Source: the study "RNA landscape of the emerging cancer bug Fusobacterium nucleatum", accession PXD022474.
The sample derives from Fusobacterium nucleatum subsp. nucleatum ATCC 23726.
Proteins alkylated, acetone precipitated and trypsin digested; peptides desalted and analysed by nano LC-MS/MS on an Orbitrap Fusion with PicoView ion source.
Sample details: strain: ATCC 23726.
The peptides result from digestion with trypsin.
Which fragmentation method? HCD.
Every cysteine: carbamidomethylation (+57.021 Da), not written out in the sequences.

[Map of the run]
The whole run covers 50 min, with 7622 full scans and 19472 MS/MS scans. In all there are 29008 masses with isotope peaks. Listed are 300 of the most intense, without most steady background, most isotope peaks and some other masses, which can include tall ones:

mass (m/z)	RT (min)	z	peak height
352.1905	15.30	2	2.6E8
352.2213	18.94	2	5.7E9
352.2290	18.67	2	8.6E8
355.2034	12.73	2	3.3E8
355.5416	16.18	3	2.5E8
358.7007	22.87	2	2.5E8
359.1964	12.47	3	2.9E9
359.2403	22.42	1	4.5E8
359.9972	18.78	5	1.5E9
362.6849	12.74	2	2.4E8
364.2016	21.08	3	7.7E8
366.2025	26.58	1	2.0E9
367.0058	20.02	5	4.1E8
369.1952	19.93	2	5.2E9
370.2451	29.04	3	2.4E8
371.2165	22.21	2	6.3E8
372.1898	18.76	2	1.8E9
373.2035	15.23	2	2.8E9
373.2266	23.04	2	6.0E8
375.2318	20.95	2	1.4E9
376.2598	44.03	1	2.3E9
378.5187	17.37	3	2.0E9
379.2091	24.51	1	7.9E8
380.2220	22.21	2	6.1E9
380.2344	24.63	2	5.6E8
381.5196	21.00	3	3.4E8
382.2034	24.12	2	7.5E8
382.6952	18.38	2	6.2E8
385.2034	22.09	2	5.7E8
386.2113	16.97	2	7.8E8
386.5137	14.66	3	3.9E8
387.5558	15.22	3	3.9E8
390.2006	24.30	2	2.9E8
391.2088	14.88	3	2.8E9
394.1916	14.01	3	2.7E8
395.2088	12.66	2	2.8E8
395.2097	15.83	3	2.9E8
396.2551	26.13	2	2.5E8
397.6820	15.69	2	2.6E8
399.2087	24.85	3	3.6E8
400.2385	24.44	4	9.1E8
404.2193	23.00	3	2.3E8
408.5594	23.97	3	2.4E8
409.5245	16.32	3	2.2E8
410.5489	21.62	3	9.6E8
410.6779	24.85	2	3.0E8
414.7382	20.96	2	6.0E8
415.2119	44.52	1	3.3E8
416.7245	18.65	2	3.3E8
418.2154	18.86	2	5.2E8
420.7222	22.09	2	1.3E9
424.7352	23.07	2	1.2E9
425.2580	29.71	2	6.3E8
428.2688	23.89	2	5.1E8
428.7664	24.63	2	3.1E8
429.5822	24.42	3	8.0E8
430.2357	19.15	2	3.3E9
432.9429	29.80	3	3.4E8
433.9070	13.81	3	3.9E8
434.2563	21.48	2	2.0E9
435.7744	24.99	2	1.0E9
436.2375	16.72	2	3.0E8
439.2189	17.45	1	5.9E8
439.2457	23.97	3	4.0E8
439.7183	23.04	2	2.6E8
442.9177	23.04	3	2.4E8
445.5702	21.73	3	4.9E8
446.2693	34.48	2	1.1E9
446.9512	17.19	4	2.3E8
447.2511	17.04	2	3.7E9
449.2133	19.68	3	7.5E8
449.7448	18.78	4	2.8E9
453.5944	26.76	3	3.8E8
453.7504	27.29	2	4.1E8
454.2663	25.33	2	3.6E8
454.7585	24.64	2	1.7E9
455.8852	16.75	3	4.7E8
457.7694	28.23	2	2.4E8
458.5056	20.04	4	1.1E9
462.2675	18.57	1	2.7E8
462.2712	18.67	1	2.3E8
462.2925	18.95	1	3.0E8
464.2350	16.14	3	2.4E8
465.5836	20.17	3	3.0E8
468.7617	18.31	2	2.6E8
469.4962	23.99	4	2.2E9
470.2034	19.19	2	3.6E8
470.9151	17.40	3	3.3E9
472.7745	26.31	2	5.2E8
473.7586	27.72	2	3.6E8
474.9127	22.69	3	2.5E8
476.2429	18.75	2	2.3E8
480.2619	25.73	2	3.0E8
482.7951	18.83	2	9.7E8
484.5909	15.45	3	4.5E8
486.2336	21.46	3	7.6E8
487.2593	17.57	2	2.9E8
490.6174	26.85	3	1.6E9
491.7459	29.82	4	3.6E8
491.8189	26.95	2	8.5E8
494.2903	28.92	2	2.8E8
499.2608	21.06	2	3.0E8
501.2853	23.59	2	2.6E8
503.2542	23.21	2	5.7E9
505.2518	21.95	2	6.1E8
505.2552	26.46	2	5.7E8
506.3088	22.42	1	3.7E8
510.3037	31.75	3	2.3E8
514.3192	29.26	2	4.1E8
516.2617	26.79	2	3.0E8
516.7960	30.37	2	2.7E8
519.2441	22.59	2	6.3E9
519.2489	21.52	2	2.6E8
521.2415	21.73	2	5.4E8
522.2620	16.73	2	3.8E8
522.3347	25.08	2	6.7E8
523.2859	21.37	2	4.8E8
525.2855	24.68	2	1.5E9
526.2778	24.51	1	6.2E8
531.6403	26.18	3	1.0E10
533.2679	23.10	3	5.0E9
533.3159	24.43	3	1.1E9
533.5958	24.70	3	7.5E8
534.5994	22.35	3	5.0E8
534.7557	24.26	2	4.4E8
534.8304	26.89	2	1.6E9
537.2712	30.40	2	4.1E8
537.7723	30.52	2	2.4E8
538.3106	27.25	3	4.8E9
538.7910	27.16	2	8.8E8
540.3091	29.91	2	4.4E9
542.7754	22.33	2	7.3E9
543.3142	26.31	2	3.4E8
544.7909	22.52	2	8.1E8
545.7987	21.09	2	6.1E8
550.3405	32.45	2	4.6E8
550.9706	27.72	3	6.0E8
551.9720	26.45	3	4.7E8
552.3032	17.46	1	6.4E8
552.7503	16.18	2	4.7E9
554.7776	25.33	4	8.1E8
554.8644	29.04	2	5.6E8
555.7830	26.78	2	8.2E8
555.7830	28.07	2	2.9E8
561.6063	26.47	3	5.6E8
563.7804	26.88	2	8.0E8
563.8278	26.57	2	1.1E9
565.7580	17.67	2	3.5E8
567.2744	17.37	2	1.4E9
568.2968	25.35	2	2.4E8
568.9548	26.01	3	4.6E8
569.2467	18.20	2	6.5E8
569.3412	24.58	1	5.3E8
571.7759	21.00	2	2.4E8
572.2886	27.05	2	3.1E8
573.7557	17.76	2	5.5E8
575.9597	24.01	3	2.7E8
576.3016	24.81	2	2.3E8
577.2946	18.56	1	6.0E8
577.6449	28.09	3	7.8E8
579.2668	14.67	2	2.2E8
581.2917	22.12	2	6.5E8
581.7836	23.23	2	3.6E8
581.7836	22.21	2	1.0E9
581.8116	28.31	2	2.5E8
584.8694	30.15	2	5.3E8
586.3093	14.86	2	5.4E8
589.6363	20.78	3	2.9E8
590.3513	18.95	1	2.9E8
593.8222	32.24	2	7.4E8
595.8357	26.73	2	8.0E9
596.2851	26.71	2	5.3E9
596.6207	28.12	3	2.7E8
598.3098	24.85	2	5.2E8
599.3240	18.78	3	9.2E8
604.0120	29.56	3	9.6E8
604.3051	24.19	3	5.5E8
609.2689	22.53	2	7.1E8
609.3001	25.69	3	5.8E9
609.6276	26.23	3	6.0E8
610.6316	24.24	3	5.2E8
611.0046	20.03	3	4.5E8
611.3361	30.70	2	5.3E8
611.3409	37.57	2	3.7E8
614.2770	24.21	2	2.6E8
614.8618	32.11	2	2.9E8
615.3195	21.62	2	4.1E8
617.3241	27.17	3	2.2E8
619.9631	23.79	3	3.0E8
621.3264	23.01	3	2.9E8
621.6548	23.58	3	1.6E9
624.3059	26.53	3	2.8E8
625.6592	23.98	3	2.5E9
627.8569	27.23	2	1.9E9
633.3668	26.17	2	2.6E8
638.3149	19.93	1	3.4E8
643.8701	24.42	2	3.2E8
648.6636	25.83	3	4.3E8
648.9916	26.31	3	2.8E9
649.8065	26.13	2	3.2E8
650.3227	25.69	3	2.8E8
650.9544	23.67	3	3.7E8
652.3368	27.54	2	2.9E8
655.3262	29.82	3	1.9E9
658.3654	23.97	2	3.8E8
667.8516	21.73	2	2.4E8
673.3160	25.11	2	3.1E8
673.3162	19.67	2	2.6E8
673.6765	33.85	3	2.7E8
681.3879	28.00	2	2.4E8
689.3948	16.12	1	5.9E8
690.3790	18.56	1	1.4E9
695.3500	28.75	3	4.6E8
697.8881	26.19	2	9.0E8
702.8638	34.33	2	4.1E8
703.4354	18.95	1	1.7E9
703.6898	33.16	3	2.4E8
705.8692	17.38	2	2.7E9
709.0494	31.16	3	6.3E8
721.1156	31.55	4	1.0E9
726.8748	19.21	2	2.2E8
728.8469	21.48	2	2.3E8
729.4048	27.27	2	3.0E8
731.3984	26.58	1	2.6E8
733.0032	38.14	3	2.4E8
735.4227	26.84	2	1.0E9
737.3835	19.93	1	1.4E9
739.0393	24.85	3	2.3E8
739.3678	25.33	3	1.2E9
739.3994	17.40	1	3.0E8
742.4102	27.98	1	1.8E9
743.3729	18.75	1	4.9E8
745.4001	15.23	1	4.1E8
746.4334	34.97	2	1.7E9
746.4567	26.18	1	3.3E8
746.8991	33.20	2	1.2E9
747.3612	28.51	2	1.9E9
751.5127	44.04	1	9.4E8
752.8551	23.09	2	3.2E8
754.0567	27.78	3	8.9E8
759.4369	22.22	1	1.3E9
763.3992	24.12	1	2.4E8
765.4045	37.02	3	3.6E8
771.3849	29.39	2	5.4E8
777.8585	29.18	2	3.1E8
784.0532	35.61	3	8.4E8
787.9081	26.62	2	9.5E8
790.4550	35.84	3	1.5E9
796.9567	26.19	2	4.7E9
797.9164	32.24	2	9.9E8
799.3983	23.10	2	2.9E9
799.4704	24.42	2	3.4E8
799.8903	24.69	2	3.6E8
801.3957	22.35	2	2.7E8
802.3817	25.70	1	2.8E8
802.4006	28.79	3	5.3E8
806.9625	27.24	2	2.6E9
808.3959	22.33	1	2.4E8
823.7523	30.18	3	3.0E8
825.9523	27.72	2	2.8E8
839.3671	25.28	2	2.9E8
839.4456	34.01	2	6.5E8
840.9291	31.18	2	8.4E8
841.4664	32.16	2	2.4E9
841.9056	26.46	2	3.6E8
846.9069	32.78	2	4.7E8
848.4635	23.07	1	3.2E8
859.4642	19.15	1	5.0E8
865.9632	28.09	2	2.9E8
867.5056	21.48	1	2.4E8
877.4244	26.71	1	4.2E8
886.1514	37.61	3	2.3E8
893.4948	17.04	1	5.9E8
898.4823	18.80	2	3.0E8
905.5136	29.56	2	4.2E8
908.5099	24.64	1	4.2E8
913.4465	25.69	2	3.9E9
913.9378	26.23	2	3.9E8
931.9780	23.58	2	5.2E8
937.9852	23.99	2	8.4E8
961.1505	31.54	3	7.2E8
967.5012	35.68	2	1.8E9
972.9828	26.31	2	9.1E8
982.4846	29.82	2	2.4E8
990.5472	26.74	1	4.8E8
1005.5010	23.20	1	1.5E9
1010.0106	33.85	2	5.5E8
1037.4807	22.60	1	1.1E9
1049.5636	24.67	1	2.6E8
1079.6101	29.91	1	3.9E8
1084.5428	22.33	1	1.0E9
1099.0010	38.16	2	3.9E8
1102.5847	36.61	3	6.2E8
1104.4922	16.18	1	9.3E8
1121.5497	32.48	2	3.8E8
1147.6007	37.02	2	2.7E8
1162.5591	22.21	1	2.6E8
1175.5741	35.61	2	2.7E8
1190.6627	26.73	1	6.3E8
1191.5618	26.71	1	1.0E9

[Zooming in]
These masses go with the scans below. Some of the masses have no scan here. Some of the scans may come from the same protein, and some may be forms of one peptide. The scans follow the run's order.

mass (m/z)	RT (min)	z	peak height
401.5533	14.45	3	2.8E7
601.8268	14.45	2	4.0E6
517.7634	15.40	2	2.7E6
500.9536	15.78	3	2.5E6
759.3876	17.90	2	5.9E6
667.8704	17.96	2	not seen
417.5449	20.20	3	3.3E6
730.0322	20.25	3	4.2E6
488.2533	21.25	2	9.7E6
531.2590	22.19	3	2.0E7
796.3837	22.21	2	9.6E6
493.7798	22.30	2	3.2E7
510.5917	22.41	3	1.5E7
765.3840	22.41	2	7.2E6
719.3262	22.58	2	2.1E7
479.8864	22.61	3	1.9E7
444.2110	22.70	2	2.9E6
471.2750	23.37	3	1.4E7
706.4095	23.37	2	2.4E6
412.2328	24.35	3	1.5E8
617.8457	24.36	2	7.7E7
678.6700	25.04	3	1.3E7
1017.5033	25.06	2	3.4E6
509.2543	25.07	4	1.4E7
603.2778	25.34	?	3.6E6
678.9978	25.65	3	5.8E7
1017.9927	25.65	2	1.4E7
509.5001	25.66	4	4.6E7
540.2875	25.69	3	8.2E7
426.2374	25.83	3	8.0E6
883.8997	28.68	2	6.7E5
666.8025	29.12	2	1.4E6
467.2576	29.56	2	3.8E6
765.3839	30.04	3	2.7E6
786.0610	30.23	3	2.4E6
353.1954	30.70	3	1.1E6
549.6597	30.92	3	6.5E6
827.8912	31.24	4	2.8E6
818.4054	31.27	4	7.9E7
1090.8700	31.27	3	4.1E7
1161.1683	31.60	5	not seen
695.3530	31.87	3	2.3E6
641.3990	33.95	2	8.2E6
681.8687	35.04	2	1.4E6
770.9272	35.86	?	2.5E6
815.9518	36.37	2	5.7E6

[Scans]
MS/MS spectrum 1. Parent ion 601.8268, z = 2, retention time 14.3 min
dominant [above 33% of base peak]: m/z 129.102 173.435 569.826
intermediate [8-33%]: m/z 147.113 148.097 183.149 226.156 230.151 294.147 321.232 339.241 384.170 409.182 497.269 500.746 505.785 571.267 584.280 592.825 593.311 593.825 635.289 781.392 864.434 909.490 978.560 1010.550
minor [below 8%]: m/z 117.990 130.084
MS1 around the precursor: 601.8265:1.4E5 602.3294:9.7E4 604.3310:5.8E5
Interpreted peaks: y1 at 147.113; y2 at 294.147; y3 at 409.182; b2 at 226.156; b3 at 339.241; b8 at 909.490; y1-H2O at 129.102; y1-NH3 at 130.084; y2-CH4SO at 230.151; y9-CH4SO at 1010.550; b3-H2O at 321.232; p-CH4SO^2+ at 569.826; p-H2O^2+ at 592.825; p-NH3^2+ at 593.311
Top candidate: KPIKTPEDM[Oxidation]K
Confidence in the match: strong, 95%
Close rivals: none
Protein: Bacterial extracellular solute-binding protein, family 7 (HMPREF0397_0438, D5RB53)

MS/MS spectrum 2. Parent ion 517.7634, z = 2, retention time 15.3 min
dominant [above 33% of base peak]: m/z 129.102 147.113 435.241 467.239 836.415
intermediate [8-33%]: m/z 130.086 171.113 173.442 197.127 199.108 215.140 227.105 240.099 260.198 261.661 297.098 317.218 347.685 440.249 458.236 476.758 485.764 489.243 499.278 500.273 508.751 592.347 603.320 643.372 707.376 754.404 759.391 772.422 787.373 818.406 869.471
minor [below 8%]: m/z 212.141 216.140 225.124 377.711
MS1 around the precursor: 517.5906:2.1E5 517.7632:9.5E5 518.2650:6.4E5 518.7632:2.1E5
Interpreted peaks: y1 at 147.113; y2 at 260.198; y3 at 317.218; y5 at 592.347; y6 at 707.376; y7 at 836.415; y8^2+ at 467.239; b2 at 199.108; y1-H2O at 129.102; y1-NH3 at 130.086; y7-CH4SO at 772.422; y7-H2O at 818.406; y8-CH4SO at 869.471; y8-CH4SO^2+ at 435.241; y8-H2O^2+ at 458.236; a2 at 171.113; p-CH4SO^2+ at 485.764; PE internal at 227.105
Top candidate: TPEDM[Oxidation]KGLK
Confidence in the match: very strong, 99%
Close rivals: none
Protein: Bacterial extracellular solute-binding protein, family 7 (HMPREF0397_0438, D5RB53)

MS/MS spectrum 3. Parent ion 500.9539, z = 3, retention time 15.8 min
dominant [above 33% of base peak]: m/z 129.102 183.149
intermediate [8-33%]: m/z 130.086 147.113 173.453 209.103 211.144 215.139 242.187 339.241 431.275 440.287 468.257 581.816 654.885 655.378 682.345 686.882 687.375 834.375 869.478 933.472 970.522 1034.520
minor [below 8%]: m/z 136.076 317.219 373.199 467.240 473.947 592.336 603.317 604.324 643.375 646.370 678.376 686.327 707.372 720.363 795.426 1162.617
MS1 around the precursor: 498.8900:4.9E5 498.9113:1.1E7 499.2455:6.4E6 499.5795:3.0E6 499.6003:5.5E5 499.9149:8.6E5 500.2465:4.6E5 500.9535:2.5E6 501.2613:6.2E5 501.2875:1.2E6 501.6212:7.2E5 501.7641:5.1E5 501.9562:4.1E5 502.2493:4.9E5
Compared with scan 1, the neutral mass is about 298.20 Da heavier. Recurring here: scan 1's b3 and y1. Moved by the same mass: that scan's y3 to 707.372 (y6 here).
Interpreted peaks: y1 at 147.113; y3 at 317.219; y6 at 707.372; y8 at 933.472; y8^2+ at 467.240; y9 at 1034.520; y10 at 1162.617; y10^2+ at 581.816; y12^2+ at 686.882; b3 at 339.241; y1-H2O at 129.102; y1-NH3 at 130.086; y2-H2O at 242.187; y6-CH4SO at 643.375; y8-CH4SO at 869.478; y9-CH4SO at 970.522; y12-CH4SO^2+ at 654.885; PIKT internal at 440.287
Top candidate: KPIKTPEDM[Oxidation]KGLK
Confidence in the match: very strong, 99%
Close rivals: none
Protein: Bacterial extracellular solute-binding protein, family 7 (HMPREF0397_0438, D5RB53)

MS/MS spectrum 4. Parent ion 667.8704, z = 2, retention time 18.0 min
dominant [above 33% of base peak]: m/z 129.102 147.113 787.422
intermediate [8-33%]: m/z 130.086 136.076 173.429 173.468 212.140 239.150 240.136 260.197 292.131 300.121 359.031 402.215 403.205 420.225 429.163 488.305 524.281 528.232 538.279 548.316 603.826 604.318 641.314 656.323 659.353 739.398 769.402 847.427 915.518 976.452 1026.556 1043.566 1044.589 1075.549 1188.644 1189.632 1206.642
Interpreted peaks: y1 at 147.113; y2 at 260.197; y4 at 488.305; y7 at 787.422; y8 at 915.518; y9 at 1043.566; y10 at 1206.642; y10^2+ at 603.826; b3 at 420.225; b4 at 548.316; b7 at 847.427; b9 at 1075.549; b9^2+ at 538.279; b10 at 1188.644; y1-H2O at 129.102; y1-NH3 at 130.086; y7-H2O at 769.402; y9-NH3 at 1026.556; y10-NH3 at 1189.632; b3-H2O at 402.215; b3-NH3 at 403.205; p-NH3^2+ at 659.353; YQ internal at 292.131; PSD internal at 300.121; PSDE internal at 429.163; PSDEV internal at 528.232; PSDEVL internal at 641.314; imm. Y at 136.076
Top candidate: KYQKPSDEVLK
Confidence in the match: very strong, 99%
Close rivals: none
Protein: Multifunctional fusion protein (msrB, D5RDT2)

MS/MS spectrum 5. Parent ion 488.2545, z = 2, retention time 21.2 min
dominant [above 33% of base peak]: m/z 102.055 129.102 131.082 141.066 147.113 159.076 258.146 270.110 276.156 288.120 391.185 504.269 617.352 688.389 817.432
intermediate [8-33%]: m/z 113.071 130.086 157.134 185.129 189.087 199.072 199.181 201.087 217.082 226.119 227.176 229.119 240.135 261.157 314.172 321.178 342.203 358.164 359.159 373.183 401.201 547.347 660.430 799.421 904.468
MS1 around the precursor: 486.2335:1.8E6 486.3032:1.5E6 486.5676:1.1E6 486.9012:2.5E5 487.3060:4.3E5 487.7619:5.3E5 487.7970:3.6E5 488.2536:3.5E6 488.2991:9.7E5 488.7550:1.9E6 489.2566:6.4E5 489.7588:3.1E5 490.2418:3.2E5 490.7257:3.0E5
Interpreted peaks: y1 at 147.113; y2 at 276.156; y3 at 391.185; y4 at 504.269; y5 at 617.352; y6 at 688.389; y7 at 817.432; y8 at 904.468; b2 at 159.076; b3 at 288.120; b4 at 359.159; y1-H2O at 129.102; y1-NH3 at 130.086; y2-H2O at 258.146; y7-H2O at 799.421; b2-H2O at 141.066; b3-H2O at 270.110; a2 at 131.082; AI-CO internal at 157.134; AI internal at 185.129; SE-CO internal at 189.087; SE-H2O internal at 199.072; II-CO internal at 199.181; EA internal at 201.087; SE internal at 217.082; II internal at 227.176; ID internal at 229.119; EAI internal at 314.172; IID internal at 342.203; IDE internal at 358.164; imm. E at 102.055
Top candidate: ASEAIIDEK
Confidence in the match: very strong, 99%
Close rivals: none
Protein: Multifunctional fusion protein (msrB, D5RDT2)

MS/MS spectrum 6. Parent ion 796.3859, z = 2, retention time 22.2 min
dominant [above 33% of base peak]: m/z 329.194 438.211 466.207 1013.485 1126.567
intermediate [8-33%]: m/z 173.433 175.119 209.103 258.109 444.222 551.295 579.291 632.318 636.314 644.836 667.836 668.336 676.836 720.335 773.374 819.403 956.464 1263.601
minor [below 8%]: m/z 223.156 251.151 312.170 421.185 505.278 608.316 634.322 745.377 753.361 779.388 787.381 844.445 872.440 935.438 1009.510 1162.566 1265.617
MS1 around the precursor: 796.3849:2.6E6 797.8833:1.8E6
Interpreted peaks: y1 at 175.119; y3 at 329.194; y4 at 444.222; y6 at 720.335; y7 at 819.403; y8 at 956.464; y9 at 1013.485; y10 at 1126.567; y11^2+ at 632.318; y12^2+ at 667.836; b3 at 258.109; b5 at 466.207; b6 at 579.291; b7 at 636.314; b8 at 773.374; b9 at 872.440; y3-NH3 at 312.170; a5 at 438.211; a6 at 551.295; a7 at 608.316; a8 at 745.377; a9 at 844.445; p-H2O^2+ at 787.381; AH internal at 209.103; HL-CO internal at 223.156; HL internal at 251.151; y12^2+ M+1 at 668.336
Top candidate: AGEAHLGHVFEDGPR
Confidence in the match: very strong, 99%
Close rivals: none
Protein: Multifunctional fusion protein (msrB, D5RDT2)

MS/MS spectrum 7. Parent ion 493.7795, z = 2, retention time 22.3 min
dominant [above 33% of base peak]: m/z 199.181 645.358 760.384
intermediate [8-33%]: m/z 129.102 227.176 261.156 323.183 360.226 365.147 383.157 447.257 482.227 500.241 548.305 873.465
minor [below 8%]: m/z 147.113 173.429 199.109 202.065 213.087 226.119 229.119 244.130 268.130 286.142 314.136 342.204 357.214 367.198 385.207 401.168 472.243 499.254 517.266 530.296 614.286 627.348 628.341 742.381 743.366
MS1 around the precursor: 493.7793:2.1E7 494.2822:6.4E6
Interpreted peaks: y1 at 147.113; y2 at 261.156; y3 at 360.226; y4 at 447.257; y5 at 548.305; y6 at 645.358; y6^2+ at 323.183; y7 at 760.384; y8 at 873.465; b2 at 227.176; b3 at 342.204; y1-H2O at 129.102; y2-NH3 at 244.130; y5-H2O at 530.296; y6-H2O at 627.348; y7-H2O at 742.381; y7-NH3 at 743.366; a2 at 199.181; PT internal at 199.109; DP internal at 213.087; ID internal at 229.119; PTS-H2O internal at 268.130; PTS internal at 286.142; DPT internal at 314.136; PTSV internal at 385.207; DPTS internal at 401.168; PTSVN internal at 499.254
Top candidate: IIDPTSVNK
Confidence in the match: very strong, 99%
Close rivals: none
Protein: Multifunctional fusion protein (msrB, D5RDT2)

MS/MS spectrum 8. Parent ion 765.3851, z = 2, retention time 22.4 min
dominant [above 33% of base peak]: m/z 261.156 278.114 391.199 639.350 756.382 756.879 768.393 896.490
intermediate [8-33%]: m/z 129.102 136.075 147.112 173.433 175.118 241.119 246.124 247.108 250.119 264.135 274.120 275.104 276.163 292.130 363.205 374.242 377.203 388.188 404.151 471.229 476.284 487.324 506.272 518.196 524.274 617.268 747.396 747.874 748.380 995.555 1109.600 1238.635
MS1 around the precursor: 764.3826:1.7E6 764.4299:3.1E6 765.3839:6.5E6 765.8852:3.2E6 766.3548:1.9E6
Interpreted peaks: y1 at 175.118; y2 at 276.163; y4 at 476.284; y5 at 639.350; y6 at 768.393; y7 at 896.490; y8 at 995.555; y9 at 1109.600; y10 at 1238.635; b2 at 292.130; b2-H2O at 274.120; b2-NH3 at 275.104; b3-NH3 at 404.151; b4-NH3 at 518.196; b5-NH3 at 617.268; a2 at 264.135; p-H2O^2+ at 756.382; p-NH3^2+ at 756.879; imm. Y at 136.075
Top candidate: QYENVKEYSLTR
Confidence in the match: very strong, 99%
Close rivals: none
Protein: Bacterial extracellular solute-binding protein, family 7 (HMPREF0397_0438, D5RB53)

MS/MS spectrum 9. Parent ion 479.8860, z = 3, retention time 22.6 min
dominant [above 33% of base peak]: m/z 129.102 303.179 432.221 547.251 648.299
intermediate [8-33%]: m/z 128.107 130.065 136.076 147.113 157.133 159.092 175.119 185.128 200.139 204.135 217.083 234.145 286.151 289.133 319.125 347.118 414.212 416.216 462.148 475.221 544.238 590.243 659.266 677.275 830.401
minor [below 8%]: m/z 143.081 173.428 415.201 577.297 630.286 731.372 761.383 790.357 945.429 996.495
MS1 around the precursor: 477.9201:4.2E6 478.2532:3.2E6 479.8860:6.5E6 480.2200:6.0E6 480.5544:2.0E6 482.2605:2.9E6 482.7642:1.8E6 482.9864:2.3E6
Interpreted peaks: y1 at 175.119; y2 at 303.179; y3 at 432.221; y4 at 547.251; y5 at 648.299; y6 at 761.383; b2 at 289.133; b3 at 475.221; b4 at 590.243; b5 at 677.275; b6 at 790.357; y2-NH3 at 286.151; y3-H2O at 414.212; y3-NH3 at 415.201; y5-H2O at 630.286; y7-H2O at 830.401; y8-H2O at 945.429; b5-H2O at 659.266; TD internal at 217.083; CW-CO internal at 319.125; CW internal at 347.118; CWD internal at 462.148; imm. W at 159.092
Top candidate: KCWDSLTDEQR
Confidence in the match: very strong, 99%
Close rivals: none
Protein: Bacterial extracellular solute-binding protein, family 7 (HMPREF0397_0438, D5RB53)

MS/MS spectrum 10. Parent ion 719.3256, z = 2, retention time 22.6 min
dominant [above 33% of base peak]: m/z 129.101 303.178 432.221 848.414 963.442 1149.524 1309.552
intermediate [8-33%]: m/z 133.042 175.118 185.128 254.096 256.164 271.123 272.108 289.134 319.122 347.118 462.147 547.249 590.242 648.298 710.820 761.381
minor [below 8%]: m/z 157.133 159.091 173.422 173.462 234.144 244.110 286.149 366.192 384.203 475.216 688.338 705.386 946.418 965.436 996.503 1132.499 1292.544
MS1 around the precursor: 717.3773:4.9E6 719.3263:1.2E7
The same neutral mass as scan 9, in a different charge state and at about the same time. The peaks in common include that scan's b3, b4, y1, y2, y3, y4, y5 and y6.
Interpreted peaks: y1 at 175.118; y2 at 303.178; y3 at 432.221; y4 at 547.249; y5 at 648.298; y6 at 761.381; y7 at 848.414; y8 at 963.442; y9 at 1149.524; y10 at 1309.552; b2 at 289.134; b3 at 475.216; b4 at 590.242; y2-NH3 at 286.149; y8-NH3 at 946.418; y9-NH3 at 1132.499; b2-H2O at 271.123; b2-NH3 at 272.108; p-NH3^2+ at 710.820; CW-CO internal at 319.122; CW internal at 347.118; CWD internal at 462.147; imm. C(cam) at 133.042; imm. W at 159.091
Top candidate: KCWDSLTDEQR
Confidence in the match: very strong, 99%
Close rivals: none
Protein: Bacterial extracellular solute-binding protein, family 7 (HMPREF0397_0438, D5RB53)

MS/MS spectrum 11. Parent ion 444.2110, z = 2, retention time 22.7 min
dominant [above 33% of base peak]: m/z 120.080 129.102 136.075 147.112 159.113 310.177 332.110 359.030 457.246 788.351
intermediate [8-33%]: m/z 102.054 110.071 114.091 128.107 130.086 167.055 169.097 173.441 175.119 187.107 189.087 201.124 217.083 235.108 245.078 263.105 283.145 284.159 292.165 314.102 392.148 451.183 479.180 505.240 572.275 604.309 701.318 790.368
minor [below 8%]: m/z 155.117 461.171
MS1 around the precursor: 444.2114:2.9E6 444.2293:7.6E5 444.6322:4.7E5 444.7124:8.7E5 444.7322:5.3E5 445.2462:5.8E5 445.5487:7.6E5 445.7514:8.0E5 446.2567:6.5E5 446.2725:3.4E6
Interpreted peaks: y1 at 147.112; y2 at 310.177; y3 at 457.246; y4 at 572.275; y5 at 701.318; y6 at 788.351; b2 at 187.107; y1-H2O at 129.102; y1-NH3 at 130.086; y2-H2O at 292.165; b2-H2O at 169.097; a2 at 159.113; SE-CO internal at 189.087; SE internal at 217.083; DF-CO internal at 235.108; ED internal at 245.078; DF internal at 263.105; SED-H2O internal at 314.102; SED internal at 332.110; EDF internal at 392.148; SEDF internal at 479.180; imm. E at 102.054; imm. F at 120.080; imm. Y at 136.075
Top candidate: VSEDFYK
Confidence in the match: very strong, 98%
Close rivals: none
Protein: Uncharacterized protein (HMPREF0397_0275, D5RAP0)

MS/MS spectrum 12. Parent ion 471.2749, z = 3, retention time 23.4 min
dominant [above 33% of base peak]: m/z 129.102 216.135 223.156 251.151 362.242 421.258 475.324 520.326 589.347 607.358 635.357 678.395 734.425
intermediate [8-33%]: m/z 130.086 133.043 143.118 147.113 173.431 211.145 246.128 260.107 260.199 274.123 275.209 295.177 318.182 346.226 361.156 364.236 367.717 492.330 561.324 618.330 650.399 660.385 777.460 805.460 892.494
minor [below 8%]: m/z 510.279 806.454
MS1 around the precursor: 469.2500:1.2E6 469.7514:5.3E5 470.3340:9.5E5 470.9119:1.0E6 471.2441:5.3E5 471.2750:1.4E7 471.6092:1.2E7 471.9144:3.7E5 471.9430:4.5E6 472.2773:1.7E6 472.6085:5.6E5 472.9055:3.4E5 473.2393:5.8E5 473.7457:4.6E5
Interpreted peaks: y1 at 147.113; y2 at 275.209; y3 at 362.242; y4 at 475.324; y5 at 635.357; y5^2+ at 318.182; y6 at 734.425; y6^2+ at 367.717; y7 at 805.460; y8 at 892.494; b2 at 251.151; b3 at 364.236; b4 at 421.258; b5 at 520.326; b6 at 607.358; b7 at 678.395; b8 at 777.460; y1-H2O at 129.102; y1-NH3 at 130.086; y5-NH3 at 618.330; b3-H2O at 346.226; b6-H2O at 589.347; b6-H2O^2+ at 295.177; b7-H2O at 660.385; a2 at 223.156; a5 at 492.330; a7 at 650.399; SK internal at 216.135; CI-CO internal at 246.128; VC internal at 260.107; CI internal at 274.123; CIS internal at 361.156; imm. C(cam) at 133.043
Top candidate: HLLGVSAVCISKK
Confidence in the match: very strong, 99%
Close rivals: none
Protein: Bacterial extracellular solute-binding protein, family 7 (HMPREF0397_0438, D5RB53)

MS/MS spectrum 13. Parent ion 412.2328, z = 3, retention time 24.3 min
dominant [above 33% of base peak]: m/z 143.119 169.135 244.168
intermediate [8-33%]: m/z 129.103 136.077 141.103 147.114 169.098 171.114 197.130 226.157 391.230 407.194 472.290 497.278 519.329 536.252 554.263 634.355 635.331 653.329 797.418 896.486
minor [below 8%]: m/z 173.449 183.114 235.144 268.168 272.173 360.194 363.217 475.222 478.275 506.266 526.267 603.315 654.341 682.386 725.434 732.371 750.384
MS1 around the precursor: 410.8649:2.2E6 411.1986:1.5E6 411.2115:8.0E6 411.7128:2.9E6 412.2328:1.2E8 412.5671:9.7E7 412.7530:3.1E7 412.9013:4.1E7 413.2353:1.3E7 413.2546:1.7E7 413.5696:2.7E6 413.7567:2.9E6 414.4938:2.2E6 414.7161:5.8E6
Interpreted peaks: y1 at 147.114; y2 at 244.168; y3 at 391.230; y4 at 519.329; y5 at 634.355; y6 at 797.418; y7 at 896.486; y8^2+ at 497.278; b2 at 171.114; y1-H2O at 129.103; y2-H2O at 226.157; a2 at 143.119; AP-CO internal at 141.103; AP internal at 169.098; PV-CO internal at 169.135; PV internal at 197.130; VAP internal at 268.168; PVY internal at 360.194; YDK internal at 407.194; PVYD internal at 475.222; YDKF internal at 554.263; PVYDK internal at 603.315; PVYDKF internal at 750.384; imm. Y at 136.077
Top candidate: AVAPVYDKFPK
Confidence in the match: very strong, 99%
Close rivals: none
Protein: Bacterial extracellular solute-binding protein, family 7 (HMPREF0397_0438, D5RB53)

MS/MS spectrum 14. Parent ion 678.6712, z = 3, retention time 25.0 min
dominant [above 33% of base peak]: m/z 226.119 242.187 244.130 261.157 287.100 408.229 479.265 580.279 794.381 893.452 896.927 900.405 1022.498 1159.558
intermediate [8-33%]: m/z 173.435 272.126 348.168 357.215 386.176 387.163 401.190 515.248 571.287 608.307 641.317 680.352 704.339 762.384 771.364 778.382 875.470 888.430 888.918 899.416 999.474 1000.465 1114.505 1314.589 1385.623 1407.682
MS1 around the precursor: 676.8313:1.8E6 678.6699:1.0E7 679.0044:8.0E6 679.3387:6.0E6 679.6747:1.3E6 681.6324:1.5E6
Interpreted peaks: y2 at 261.157; y3 at 408.229; y4 at 479.265; y5 at 608.307; y7 at 794.381; y8 at 893.452; y9 at 1022.498; y10 at 1159.558; y10^2+ at 580.279; y12 at 1407.682; y12^2+ at 704.339; y16^2+ at 896.927; b2 at 242.187; b3 at 357.215; b8 at 875.470; b10^2+ at 571.287; b14^2+ at 778.382; y2-NH3 at 244.130; AEA internal at 272.126; DNG internal at 287.100
Top candidate: LKDNGVTFHEVDAEAFNK
Confidence in the match: very strong, 99%
Close rivals: none
Protein: Bacterial extracellular solute-binding protein, family 7 (HMPREF0397_0438, D5RB53)

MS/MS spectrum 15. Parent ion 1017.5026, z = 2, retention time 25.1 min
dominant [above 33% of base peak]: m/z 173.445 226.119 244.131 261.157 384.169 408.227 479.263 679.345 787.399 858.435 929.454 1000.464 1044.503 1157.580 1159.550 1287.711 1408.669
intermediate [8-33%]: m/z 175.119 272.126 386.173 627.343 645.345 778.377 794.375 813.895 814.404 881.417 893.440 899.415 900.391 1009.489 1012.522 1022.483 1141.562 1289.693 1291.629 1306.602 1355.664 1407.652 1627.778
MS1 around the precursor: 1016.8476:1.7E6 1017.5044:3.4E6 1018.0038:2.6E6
Same neutral mass as scan 14, at another charge and at about the same time. The peaks in common include that scan's y2, y3, y4, y7, y8, y9, y10 and y12.
Interpreted peaks: y2 at 261.157; y3 at 408.227; y4 at 479.263; y6 at 679.345; y7 at 794.375; y8 at 893.440; y9 at 1022.483; y10 at 1159.550; y11 at 1306.602; y12 at 1407.652; b6 at 627.343; b9 at 1012.522; b10 at 1141.562; b12 at 1355.664; b14^2+ at 778.377; b15^2+ at 813.895; y2-NH3 at 244.131; b8-NH3 at 858.435; AEA internal at 272.126
Top candidate: LKDNGVTFHEVDAEAFNK
Confidence in the match: very strong, 99%
Close rivals: none
Protein: Bacterial extracellular solute-binding protein, family 7 (HMPREF0397_0438, D5RB53)

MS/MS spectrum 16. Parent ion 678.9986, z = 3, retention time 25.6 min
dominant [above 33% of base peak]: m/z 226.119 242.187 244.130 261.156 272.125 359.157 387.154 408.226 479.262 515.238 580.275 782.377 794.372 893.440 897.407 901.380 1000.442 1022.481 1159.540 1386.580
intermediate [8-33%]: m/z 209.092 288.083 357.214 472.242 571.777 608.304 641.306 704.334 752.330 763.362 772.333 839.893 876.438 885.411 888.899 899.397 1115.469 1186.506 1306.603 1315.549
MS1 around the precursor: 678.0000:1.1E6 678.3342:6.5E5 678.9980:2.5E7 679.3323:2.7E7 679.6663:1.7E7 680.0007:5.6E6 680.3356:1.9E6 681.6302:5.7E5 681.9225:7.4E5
Compared with scan 14, the neutral mass is about 0.98 Da heavier. Shared peaks include that scan's y4, y5, y7, y8, y9, y10, y10^2+ and y12^2+. Moved by the same mass, divided by the ion's charge: that scan's b8 to 876.438, b10^2+ to 571.777, y16^2+ to 897.407.
Interpreted peaks: y2 at 261.156; y3 at 408.226; y4 at 479.262; y5 at 608.304; y7 at 794.372; y8 at 893.440; y9 at 1022.481; y10 at 1159.540; y10^2+ at 580.275; y11 at 1306.603; y12^2+ at 704.334; y14^2+ at 782.377; y15^2+ at 839.893; y16^2+ at 897.407; y17^3+ at 641.306; b2 at 242.187; b3 at 357.214; b4 at 472.242; b8 at 876.438; b10^2+ at 571.777; y2-NH3 at 244.130; y16-NH3^2+ at 888.899; N[Deamidated]GV internal at 272.125; DN[Deamidated]G internal at 288.083; KDN[Deamidated] internal at 359.157; DN[Deamidated]GV internal at 387.154
Top candidate: LKDN[Deamidated]GVTFHEVDAEAFNK
Confidence in the match: very strong, 99%
Close rivals: none
Protein: Bacterial extracellular solute-binding protein, family 7 (HMPREF0397_0438, D5RB53)

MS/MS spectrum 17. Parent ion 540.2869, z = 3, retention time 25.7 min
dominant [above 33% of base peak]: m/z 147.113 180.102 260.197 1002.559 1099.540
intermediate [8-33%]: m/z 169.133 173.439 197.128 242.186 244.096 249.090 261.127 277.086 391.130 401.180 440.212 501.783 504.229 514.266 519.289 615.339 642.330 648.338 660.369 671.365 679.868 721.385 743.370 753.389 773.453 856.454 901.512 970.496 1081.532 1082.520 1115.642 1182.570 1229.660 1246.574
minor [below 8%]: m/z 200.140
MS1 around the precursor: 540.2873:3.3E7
Interpreted peaks: y1 at 147.113; y2 at 260.197; y5 at 660.369; y6 at 773.453; y7 at 901.512; y8 at 1002.559; y8^2+ at 501.783; y9 at 1115.642; y11^2+ at 679.868; y12^2+ at 753.389; b2 at 261.127; y2-H2O at 242.186; y12-CH4SO^2+ at 721.385; b2-CH4SO at 197.128; b4-CH4SO at 440.212; M[Oxidation]E-CO internal at 249.090; M[Oxidation]E internal at 277.086; M[Oxidation]EN internal at 391.130; RED internal at 401.180; IRED internal at 514.266
Top candidate: IM[Oxidation]ENLTQIREDIK
Confidence in the match: very strong, 99%
Close rivals: none
Protein: Bacterial extracellular solute-binding protein, family 7 (HMPREF0397_0438, D5RB53)

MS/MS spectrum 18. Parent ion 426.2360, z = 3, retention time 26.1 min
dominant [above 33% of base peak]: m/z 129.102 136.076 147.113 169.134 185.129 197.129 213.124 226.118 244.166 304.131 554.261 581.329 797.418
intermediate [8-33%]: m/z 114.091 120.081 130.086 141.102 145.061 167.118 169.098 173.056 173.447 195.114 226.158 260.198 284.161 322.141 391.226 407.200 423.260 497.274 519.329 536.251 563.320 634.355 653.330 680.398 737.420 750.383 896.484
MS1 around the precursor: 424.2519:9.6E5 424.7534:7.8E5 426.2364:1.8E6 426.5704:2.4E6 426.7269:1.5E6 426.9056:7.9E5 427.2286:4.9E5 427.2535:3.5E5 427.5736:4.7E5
Against scan 13, the neutral mass is about 42.01 Da heavier. Recurring here: that scan's y1, y2, y4, y5, y6, y7 and y8^2+. Moved by the same mass: scan 13's b2 to 213.124.
Interpreted peaks: y1 at 147.113; y2 at 244.166; y4 at 519.329; y5 at 634.355; y6 at 797.418; y7 at 896.484; y8^2+ at 497.274; b2 at 213.124; b3 at 284.161; y1-H2O at 129.102; y1-NH3 at 130.086; b2-H2O at 195.114; a2 at 185.129; AP-CO internal at 141.102; AP internal at 169.098; PV-CO internal at 169.134; PV internal at 197.129; YDKF internal at 554.261; PVYDKF internal at 750.383; imm. F at 120.081; imm. Y at 136.076
Top candidate: [Acetyl]-AVAPVYDKFPK
Confidence in the match: strong, 85%
Close rivals: none
Protein: Bacterial extracellular solute-binding protein, family 7 (HMPREF0397_0438, D5RB53)

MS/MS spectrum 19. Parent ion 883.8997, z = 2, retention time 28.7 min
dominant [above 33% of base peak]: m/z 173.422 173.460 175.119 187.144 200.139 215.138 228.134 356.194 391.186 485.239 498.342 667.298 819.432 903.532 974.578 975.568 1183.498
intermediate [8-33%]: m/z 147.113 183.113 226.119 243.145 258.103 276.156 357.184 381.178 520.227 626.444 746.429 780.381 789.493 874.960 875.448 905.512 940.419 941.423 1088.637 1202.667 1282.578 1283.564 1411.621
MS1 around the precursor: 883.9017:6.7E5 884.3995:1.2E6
Interpreted peaks: y1 at 147.113; y2 at 276.156; y3 at 391.186; y4 at 520.227; y5 at 667.298; y6 at 780.381; y7 at 940.419; y9 at 1183.498; y10 at 1282.578; y11 at 1411.621; b2 at 228.134; b3 at 356.194; b4 at 485.239; a2 at 200.139; y7 M+1 at 941.423
Top candidate: NLQEVNECIFEDEK
Confidence in the match: very strong, 99%
Close rivals: none
Protein: Uncharacterized protein (HMPREF0397_0275, D5RAP0)

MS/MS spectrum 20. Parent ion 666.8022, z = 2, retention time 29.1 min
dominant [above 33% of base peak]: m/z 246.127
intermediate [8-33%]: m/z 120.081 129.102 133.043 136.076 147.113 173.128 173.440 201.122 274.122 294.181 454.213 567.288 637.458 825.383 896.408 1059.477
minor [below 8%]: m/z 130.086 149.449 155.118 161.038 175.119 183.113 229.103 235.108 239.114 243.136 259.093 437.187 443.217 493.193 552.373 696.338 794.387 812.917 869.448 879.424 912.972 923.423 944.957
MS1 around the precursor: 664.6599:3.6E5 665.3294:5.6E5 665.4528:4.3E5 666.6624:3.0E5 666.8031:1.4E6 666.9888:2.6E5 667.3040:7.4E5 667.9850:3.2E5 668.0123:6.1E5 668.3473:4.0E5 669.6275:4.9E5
Interpreted peaks: y1 at 147.113; y2 at 294.181; y3 at 454.213; y4 at 567.288; y5 at 696.338; y6 at 825.383; y7 at 896.408; y8 at 1059.477; b2 at 274.122; b3 at 437.187; y1-H2O at 129.102; y1-NH3 at 130.086; a1 at 133.043; a2 at 246.127; YA internal at 235.108; EI internal at 243.136; EE internal at 259.093; YAEE internal at 493.193; imm. F at 120.081; imm. Y at 136.076
Top candidate: CIYAEEICFK
Confidence in the match: very strong, 99%
Close rivals: none
Protein: ABC transporter, ATP-binding protein (oppF4, D5RBU9)

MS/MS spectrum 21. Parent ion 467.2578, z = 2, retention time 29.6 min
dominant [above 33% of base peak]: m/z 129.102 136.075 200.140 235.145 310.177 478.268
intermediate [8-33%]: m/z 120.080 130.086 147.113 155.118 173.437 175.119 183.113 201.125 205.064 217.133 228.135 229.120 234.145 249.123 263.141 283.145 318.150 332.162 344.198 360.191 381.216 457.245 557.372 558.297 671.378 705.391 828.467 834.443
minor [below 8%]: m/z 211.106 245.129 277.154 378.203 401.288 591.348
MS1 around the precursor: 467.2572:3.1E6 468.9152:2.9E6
Interpreted peaks: y1 at 147.113; y2 at 310.177; y3 at 457.245; y4 at 558.297; y5 at 671.378; y6 at 834.443; b2 at 263.141; y1-H2O at 129.102; y1-NH3 at 130.086; b2-H2O at 245.129; a2 at 235.145; TF internal at 249.123; YL internal at 277.154; YLT-H2O internal at 360.191; YLT internal at 378.203; imm. F at 120.080; imm. Y at 136.075
Top candidate: VYLTFYK
Confidence in the match: very strong, 99%
Close rivals: none
Protein: Uncharacterized protein (HMPREF0397_0275, D5RAP0)

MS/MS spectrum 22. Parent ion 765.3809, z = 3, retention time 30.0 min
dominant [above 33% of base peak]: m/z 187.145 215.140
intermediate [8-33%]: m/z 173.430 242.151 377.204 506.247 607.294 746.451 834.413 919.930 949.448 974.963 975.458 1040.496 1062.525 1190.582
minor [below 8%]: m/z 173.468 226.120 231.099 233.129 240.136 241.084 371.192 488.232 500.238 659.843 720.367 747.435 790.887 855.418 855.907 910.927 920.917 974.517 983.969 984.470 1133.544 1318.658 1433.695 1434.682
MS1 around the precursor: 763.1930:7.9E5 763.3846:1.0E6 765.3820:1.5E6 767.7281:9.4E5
Interpreted peaks: y3 at 377.204; y4 at 506.247; y5 at 607.294; y6 at 720.367; y7 at 834.413; y8 at 949.448; y9 at 1062.525; y10 at 1133.544; y11 at 1190.582; y12 at 1318.658; y12^2+ at 659.843; y13 at 1433.695; y14^2+ at 790.887; y15^2+ at 855.418; y16^2+ at 919.930; y17^2+ at 983.969; y18^2+ at 1040.496; b2 at 215.140; y4-H2O at 488.232; y16-H2O^2+ at 910.927; y17-H2O^2+ at 974.963; y17-NH3^2+ at 975.458; a2 at 187.145; IQ internal at 242.151; IQE internal at 371.192; y17^2+ M+1 at 984.470
Top candidate: TIIQEEFDKGALDNLTETEK
Confidence in the match: strong, 90%
Close rivals: none
Protein: Bacterial extracellular solute-binding protein, family 7 (HMPREF0397_0438, D5RB53)

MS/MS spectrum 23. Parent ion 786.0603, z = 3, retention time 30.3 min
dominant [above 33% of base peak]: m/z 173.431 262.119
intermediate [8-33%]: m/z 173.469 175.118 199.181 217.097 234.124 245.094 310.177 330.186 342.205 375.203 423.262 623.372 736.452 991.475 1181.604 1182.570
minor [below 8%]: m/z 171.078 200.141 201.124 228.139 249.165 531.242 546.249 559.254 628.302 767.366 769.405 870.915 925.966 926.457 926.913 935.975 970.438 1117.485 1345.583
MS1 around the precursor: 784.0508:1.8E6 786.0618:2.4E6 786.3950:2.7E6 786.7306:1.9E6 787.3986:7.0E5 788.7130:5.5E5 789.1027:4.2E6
Interpreted peaks: y2 at 310.177; y3 at 423.262; y5 at 623.372; y6 at 736.452; y10 at 1181.604; y15^2+ at 870.915; y17^2+ at 991.475; b2 at 262.119; b3 at 375.203; b2-NH3 at 245.094; a2 at 234.124; IS internal at 201.124
Top candidate: FNIIQNSDDKSENDISILYK
Confidence in the match: strong, 90%
Close rivals: none
Protein: Uncharacterized protein (HMPREF0397_0275, D5RAP0)

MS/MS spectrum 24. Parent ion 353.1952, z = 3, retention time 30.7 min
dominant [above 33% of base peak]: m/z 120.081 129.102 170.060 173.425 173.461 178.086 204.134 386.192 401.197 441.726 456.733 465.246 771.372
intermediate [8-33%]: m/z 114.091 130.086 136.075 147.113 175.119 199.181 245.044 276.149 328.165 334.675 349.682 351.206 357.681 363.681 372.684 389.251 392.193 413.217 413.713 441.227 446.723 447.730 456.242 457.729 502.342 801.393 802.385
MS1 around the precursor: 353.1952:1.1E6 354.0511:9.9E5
Interpreted peaks: -
Top candidate: unassigned

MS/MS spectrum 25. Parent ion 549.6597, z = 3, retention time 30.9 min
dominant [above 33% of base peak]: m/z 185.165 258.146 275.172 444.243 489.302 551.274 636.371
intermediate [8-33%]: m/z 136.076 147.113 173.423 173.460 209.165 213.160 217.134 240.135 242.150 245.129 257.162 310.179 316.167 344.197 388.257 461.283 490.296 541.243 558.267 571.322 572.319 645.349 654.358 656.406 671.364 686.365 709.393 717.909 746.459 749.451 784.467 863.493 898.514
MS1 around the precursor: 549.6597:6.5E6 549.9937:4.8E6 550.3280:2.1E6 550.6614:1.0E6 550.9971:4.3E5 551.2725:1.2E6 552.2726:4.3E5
Interpreted peaks: y1 at 147.113; y2 at 275.172; y3 at 388.257; y4 at 489.302; y5 at 636.371; y6 at 749.451; y7 at 863.493; y12^2+ at 717.909; b2 at 213.160; b6 at 656.406; b7 at 784.467; b8 at 898.514; y2-H2O at 257.162; y2-NH3 at 258.146; y5-NH3^2+ at 310.179; y11-NH3^2+ at 645.349; y12-NH3^2+ at 709.393; b10-NH3^2+ at 571.322; a2 at 185.165; PF-CO internal at 217.134; LQ internal at 242.150; PF internal at 245.129; PFA internal at 316.167; PFAQN internal at 558.267
Top candidate: LVKPFAQNLFTLQK
Confidence in the match: very strong, 99%
Close rivals: none
Protein: Uncharacterized protein (HMPREF0397_0275, D5RAP0)

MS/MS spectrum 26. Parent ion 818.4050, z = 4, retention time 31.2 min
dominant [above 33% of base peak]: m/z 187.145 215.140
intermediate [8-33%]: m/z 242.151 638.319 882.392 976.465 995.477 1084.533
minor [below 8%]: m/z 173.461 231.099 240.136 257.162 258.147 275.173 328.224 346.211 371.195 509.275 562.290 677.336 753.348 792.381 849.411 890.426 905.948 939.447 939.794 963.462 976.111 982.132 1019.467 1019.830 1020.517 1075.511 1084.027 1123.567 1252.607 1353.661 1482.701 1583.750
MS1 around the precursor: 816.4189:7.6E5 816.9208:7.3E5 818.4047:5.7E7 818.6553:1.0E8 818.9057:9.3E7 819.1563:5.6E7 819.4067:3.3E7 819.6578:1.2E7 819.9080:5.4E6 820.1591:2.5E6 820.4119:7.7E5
Against scan 22, this peptide measures about 976.47 Da heavier. Shared peaks include that scan's b2. Moved by the same mass: that scan's y3 to 1353.661 (y11 here), y4 to 1482.701 (y12 here), y5 to 1583.750 (y13 here).
Interpreted peaks: y2 at 275.173; y3 at 346.211; y4 at 509.275; y5 at 638.319; y6 at 753.348; y7 at 882.392; y8 at 995.477; y9 at 1123.567; y9^2+ at 562.290; y10 at 1252.607; y11 at 1353.661; y11^2+ at 677.336; y12 at 1482.701; y13 at 1583.750; y13^2+ at 792.381; y15^2+ at 905.948; y16^2+ at 963.462; y19^2+ at 1084.027; b2 at 215.140; b3 at 328.224; b8 at 976.465; y2-H2O at 257.162; y2-NH3 at 258.147; y19-NH3^2+ at 1075.511; a2 at 187.145; TE internal at 231.099; IQ internal at 242.151; IQE internal at 371.195; y19^2+ M+1 at 1084.533
Top candidate: TIIQEEFDKGALDNLTETEKLEDEYAQK
Confidence in the match: very strong, 99%
Close rivals: none
Protein: Bacterial extracellular solute-binding protein, family 7 (HMPREF0397_0438, D5RB53)

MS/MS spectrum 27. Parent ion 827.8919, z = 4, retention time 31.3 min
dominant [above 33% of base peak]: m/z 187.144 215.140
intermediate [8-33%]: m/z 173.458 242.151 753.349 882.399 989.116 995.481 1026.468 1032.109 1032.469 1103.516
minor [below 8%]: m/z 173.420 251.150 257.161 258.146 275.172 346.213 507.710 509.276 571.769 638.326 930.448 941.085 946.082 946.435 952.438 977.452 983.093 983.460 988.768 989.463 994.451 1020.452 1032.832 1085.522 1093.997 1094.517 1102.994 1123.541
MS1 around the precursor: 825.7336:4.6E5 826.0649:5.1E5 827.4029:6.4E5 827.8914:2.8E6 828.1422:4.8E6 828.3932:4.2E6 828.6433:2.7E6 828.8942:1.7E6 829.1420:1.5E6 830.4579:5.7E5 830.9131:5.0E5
Interpreted peaks: y2 at 275.172; y3 at 346.213; y4 at 509.276; y5 at 638.326; y6 at 753.349; y7 at 882.399; y8 at 995.481; y9 at 1123.541; y25^3+ at 994.451; b2 at 215.140; b9^2+ at 571.769; y2-NH3 at 258.146; y8-H2O at 977.452; b18-NH3^2+ at 1020.452; a2 at 187.144; IQ internal at 242.151
Top candidate: TIIQEEFDKGALDNLTETEKLEDEYAQK plus a potassium ion in place of a proton (+37.956 Da), site not determined
Confidence in the match: weak, 40%
Close rivals: none
Protein: Bacterial extracellular solute-binding protein, family 7 (HMPREF0397_0438, D5RB53), if the peptide is right

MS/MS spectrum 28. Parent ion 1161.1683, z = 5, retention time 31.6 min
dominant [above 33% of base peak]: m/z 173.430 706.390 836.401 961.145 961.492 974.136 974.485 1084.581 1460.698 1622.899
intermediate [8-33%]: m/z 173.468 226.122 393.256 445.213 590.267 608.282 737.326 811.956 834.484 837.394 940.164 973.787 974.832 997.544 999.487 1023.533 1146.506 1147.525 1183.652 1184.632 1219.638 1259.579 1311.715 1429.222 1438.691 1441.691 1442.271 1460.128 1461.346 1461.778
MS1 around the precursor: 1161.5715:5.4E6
Interpreted peaks: -
Top candidate: not identified

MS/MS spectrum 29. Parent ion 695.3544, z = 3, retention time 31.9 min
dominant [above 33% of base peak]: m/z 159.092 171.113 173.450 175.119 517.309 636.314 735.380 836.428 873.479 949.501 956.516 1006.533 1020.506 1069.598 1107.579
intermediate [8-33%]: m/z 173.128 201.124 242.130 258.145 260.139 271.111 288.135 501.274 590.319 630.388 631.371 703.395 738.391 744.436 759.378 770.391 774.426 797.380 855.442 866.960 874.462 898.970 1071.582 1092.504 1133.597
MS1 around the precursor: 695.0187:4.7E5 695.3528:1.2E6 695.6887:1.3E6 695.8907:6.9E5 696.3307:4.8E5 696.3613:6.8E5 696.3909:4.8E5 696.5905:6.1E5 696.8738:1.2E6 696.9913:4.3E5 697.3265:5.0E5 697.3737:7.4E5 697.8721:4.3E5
Interpreted peaks: y1 at 175.119; y4 at 517.309; y5 at 630.388; y6 at 744.436; y7 at 873.479; y8 at 1020.506; y9 at 1133.597; y12^2+ at 770.391; y14^2+ at 855.442; y15^2+ at 898.970; y16^2+ at 949.501; b2 at 288.135; y8-CH4SO at 956.516; y9-CH4SO at 1069.598; y12-CH4SO^2+ at 738.391; y15-CH4SO^2+ at 866.960; a2 at 260.139; SGI internal at 258.145; imm. W at 159.092
Top candidate: WTSGIYDKIM[Oxidation]ENLTQIR
Confidence in the match: very strong, 99%
Close rivals: none
Protein: Bacterial extracellular solute-binding protein, family 7 (HMPREF0397_0438, D5RB53)

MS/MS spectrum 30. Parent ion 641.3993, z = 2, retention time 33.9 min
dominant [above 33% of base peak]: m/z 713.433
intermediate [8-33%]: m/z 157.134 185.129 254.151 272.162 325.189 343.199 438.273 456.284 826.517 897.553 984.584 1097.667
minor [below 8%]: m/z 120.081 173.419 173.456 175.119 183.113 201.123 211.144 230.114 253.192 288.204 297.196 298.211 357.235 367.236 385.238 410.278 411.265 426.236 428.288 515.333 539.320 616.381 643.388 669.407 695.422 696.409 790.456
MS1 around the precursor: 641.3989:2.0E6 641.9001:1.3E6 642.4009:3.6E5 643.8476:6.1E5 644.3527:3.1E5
Interpreted peaks: y1 at 175.119; y2 at 288.204; y4 at 515.333; y5 at 616.381; y6 at 713.433; y7 at 826.517; y8 at 897.553; y9 at 984.584; y10 at 1097.667; b2 at 185.129; b3 at 298.211; b5 at 456.284; y6-H2O at 695.422; y6-NH3 at 696.409; b4-H2O at 367.236; b5-H2O at 438.273; a2 at 157.134; a5 at 428.288; LS-H2O internal at 183.113; LS internal at 201.123; IP internal at 211.144; LSA-H2O internal at 254.151; LSA internal at 272.162; PTIN internal at 426.236; PTINI internal at 539.320
Top candidate: ALLSAIPTINIR
Confidence in the match: very strong, 99%
Close rivals: none
Protein: ABC transporter, ATP-binding protein (oppF4, D5RBU9)

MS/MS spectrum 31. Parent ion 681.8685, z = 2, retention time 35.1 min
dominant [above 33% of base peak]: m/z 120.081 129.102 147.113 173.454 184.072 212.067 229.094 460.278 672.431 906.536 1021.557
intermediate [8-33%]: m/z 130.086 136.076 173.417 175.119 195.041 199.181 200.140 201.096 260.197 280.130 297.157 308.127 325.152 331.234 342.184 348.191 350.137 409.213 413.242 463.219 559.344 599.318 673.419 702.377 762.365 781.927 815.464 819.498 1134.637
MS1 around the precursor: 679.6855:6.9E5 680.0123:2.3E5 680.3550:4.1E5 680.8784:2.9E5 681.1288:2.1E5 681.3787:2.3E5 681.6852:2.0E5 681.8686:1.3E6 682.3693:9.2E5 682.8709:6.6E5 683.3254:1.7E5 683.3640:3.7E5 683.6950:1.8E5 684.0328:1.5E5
Interpreted peaks: y1 at 147.113; y2 at 260.197; y3 at 331.234; y4 at 460.278; y5 at 559.344; y6 at 672.431; y7 at 819.498; y8 at 906.536; y9 at 1021.557; y10 at 1134.637; b2 at 229.094; y1-H2O at 129.102; y1-NH3 at 130.086; b2-NH3 at 212.067; b3-NH3 at 325.152; a2 at 201.096; SFL internal at 348.191; DSF internal at 350.137; LVEA internal at 413.242; LDSF internal at 463.219; imm. F at 120.081
Top candidate: NNLDSFLVEAIK
Confidence in the match: very strong, 99%
Close rivals: none
Protein: Uncharacterized protein (HMPREF0397_0275, D5RAP0)

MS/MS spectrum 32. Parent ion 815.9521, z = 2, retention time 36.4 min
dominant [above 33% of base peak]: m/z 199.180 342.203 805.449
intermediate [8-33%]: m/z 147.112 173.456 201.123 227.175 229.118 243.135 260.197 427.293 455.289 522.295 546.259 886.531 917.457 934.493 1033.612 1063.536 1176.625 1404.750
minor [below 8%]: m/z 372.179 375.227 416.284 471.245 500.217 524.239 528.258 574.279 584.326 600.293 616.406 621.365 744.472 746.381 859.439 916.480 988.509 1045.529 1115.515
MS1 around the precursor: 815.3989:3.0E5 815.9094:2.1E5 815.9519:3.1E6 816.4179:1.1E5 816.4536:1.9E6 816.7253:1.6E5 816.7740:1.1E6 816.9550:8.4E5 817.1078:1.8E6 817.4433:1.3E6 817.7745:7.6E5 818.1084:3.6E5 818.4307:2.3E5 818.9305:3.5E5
Interpreted peaks: y1 at 147.112; y2 at 260.197; y3 at 375.227; y4 at 522.295; y5 at 621.365; y7 at 805.449; y8 at 934.493; y9 at 1063.536; y10 at 1176.625; y12 at 1404.750; b2 at 227.175; b3 at 342.203; b4 at 455.289; y8-H2O at 916.480; y8-NH3 at 917.457; y9-H2O at 1045.529; a2 at 199.180; a4 at 427.293; ID-CO internal at 201.123; ID internal at 229.118; IE internal at 243.135; IEE internal at 372.179; DLIE internal at 471.245; PSVFD internal at 546.259
Top candidate: IIDLIEEPSVFDIK
Confidence in the match: very strong, 99%
Close rivals: none
Protein: Uncharacterized protein (HMPREF0397_0275, D5RAP0)
Probably mixed in: LKDM[Oxidation]ELIELNEAFAAQSLGVIK/3 at m/z 816.77, with y6 at 616.406; b6 at 746.381; b8 at 988.509; y10 at 1033.612

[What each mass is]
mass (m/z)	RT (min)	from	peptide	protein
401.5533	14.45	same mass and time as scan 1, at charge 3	KPIKTPEDM[Oxidation]K	Bacterial extracellular solute-binding protein, family 7 (D5RB53)
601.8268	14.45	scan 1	KPIKTPEDM[Oxidation]K	Bacterial extracellular solute-binding protein, family 7 (D5RB53)
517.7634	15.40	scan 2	TPEDM[Oxidation]KGLK	Bacterial extracellular solute-binding protein, family 7 (D5RB53)
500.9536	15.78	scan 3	KPIKTPEDM[Oxidation]KGLK	Bacterial extracellular solute-binding protein, family 7 (D5RB53)
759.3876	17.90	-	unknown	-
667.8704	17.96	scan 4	KYQKPSDEVLK	msrB
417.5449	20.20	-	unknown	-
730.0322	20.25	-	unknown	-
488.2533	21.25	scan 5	ASEAIIDEK	msrB
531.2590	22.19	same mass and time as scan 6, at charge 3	AGEAHLGHVFEDGPR	msrB
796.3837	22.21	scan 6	AGEAHLGHVFEDGPR	msrB
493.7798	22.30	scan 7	IIDPTSVNK	msrB
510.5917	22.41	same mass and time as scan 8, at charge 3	QYENVKEYSLTR	Bacterial extracellular solute-binding protein, family 7 (D5RB53)
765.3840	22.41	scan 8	QYENVKEYSLTR	Bacterial extracellular solute-binding protein, family 7 (D5RB53)
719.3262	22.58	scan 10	KCWDSLTDEQR	Bacterial extracellular solute-binding protein, family 7 (D5RB53)
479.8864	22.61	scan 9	KCWDSLTDEQR	Bacterial extracellular solute-binding protein, family 7 (D5RB53)
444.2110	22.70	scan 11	VSEDFYK	Uncharacterized protein (D5RAP0)
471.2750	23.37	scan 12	HLLGVSAVCISKK	Bacterial extracellular solute-binding protein, family 7 (D5RB53)
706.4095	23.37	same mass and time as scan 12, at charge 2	HLLGVSAVCISKK	Bacterial extracellular solute-binding protein, family 7 (D5RB53)
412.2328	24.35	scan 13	AVAPVYDKFPK	Bacterial extracellular solute-binding protein, family 7 (D5RB53)
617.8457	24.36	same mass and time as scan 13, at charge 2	AVAPVYDKFPK	Bacterial extracellular solute-binding protein, family 7 (D5RB53)
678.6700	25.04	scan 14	LKDNGVTFHEVDAEAFNK	Bacterial extracellular solute-binding protein, family 7 (D5RB53)
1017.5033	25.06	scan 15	LKDNGVTFHEVDAEAFNK	Bacterial extracellular solute-binding protein, family 7 (D5RB53)
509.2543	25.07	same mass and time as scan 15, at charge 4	LKDNGVTFHEVDAEAFNK	Bacterial extracellular solute-binding protein, family 7 (D5RB53)
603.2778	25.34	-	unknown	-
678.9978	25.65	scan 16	LKDN[Deamidated]GVTFHEVDAEAFNK	Bacterial extracellular solute-binding protein, family 7 (D5RB53)
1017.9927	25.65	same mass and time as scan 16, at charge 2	LKDN[Deamidated]GVTFHEVDAEAFNK	Bacterial extracellular solute-binding protein, family 7 (D5RB53)
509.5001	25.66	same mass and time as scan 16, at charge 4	LKDN[Deamidated]GVTFHEVDAEAFNK	Bacterial extracellular solute-binding protein, family 7 (D5RB53)
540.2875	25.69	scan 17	IM[Oxidation]ENLTQIREDIK	Bacterial extracellular solute-binding protein, family 7 (D5RB53)
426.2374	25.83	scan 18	[Acetyl]-AVAPVYDKFPK	Bacterial extracellular solute-binding protein, family 7 (D5RB53)
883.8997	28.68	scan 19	NLQEVNECIFEDEK	Uncharacterized protein (D5RAP0)
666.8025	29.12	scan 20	CIYAEEICFK	oppF4
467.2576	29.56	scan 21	VYLTFYK	Uncharacterized protein (D5RAP0)
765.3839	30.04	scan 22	TIIQEEFDKGALDNLTETEK	Bacterial extracellular solute-binding protein, family 7 (D5RB53)
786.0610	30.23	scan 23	FNIIQNSDDKSENDISILYK	Uncharacterized protein (D5RAP0)
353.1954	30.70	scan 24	unknown	-
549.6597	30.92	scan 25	LVKPFAQNLFTLQK	Uncharacterized protein (D5RAP0)
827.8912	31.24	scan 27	TIIQEEFDKGALDNLTETEKLEDEYAQK and a potassium ion in place of a proton (+37.956 Da), position not fixed by the fragments (only a guess)	Bacterial extracellular solute-binding protein, family 7 (D5RB53), if the peptide is right
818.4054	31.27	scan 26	TIIQEEFDKGALDNLTETEKLEDEYAQK	Bacterial extracellular solute-binding protein, family 7 (D5RB53)
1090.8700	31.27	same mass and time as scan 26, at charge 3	TIIQEEFDKGALDNLTETEKLEDEYAQK	Bacterial extracellular solute-binding protein, family 7 (D5RB53)
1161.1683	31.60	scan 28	unknown	-
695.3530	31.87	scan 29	WTSGIYDKIM[Oxidation]ENLTQIR	Bacterial extracellular solute-binding protein, family 7 (D5RB53)
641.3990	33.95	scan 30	ALLSAIPTINIR	oppF4
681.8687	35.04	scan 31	NNLDSFLVEAIK	Uncharacterized protein (D5RAP0)
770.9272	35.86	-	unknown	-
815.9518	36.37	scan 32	IIDLIEEPSVFDIK	Uncharacterized protein (D5RAP0)

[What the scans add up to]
- Scans 1, 2, 3, 8, 9, 10, 12, 13, 14, 15, 16, 17, 18, 22, 26 and 29: 12 peptides of Bacterial extracellular solute-binding protein, family 7 (HMPREF0397_0438, D5RB53). These scans cover residues 168-180 and 232-344 of its 347 residues. Scan 27 may belong here too.
- Scans 4, 5, 6 and 7: 4 peptides of Multifunctional fusion protein (msrB, D5RDT2). These scans cover residues 257-265, 340-359 and 445-459 of its 494 residues.
- Scans 11, 19, 21, 23, 25, 31 and 32: 7 peptides of Uncharacterized protein (HMPREF0397_0275, D5RAP0). These scans cover residues 4-17, 111-117, 221-254, 281-292 and 373-393 of its 414 residues.
- Scans 20 and 30: 2 peptides of ABC transporter, ATP-binding protein (oppF4, D5RBU9). These scans cover residues 248-259 and 287-296 of its 324 residues.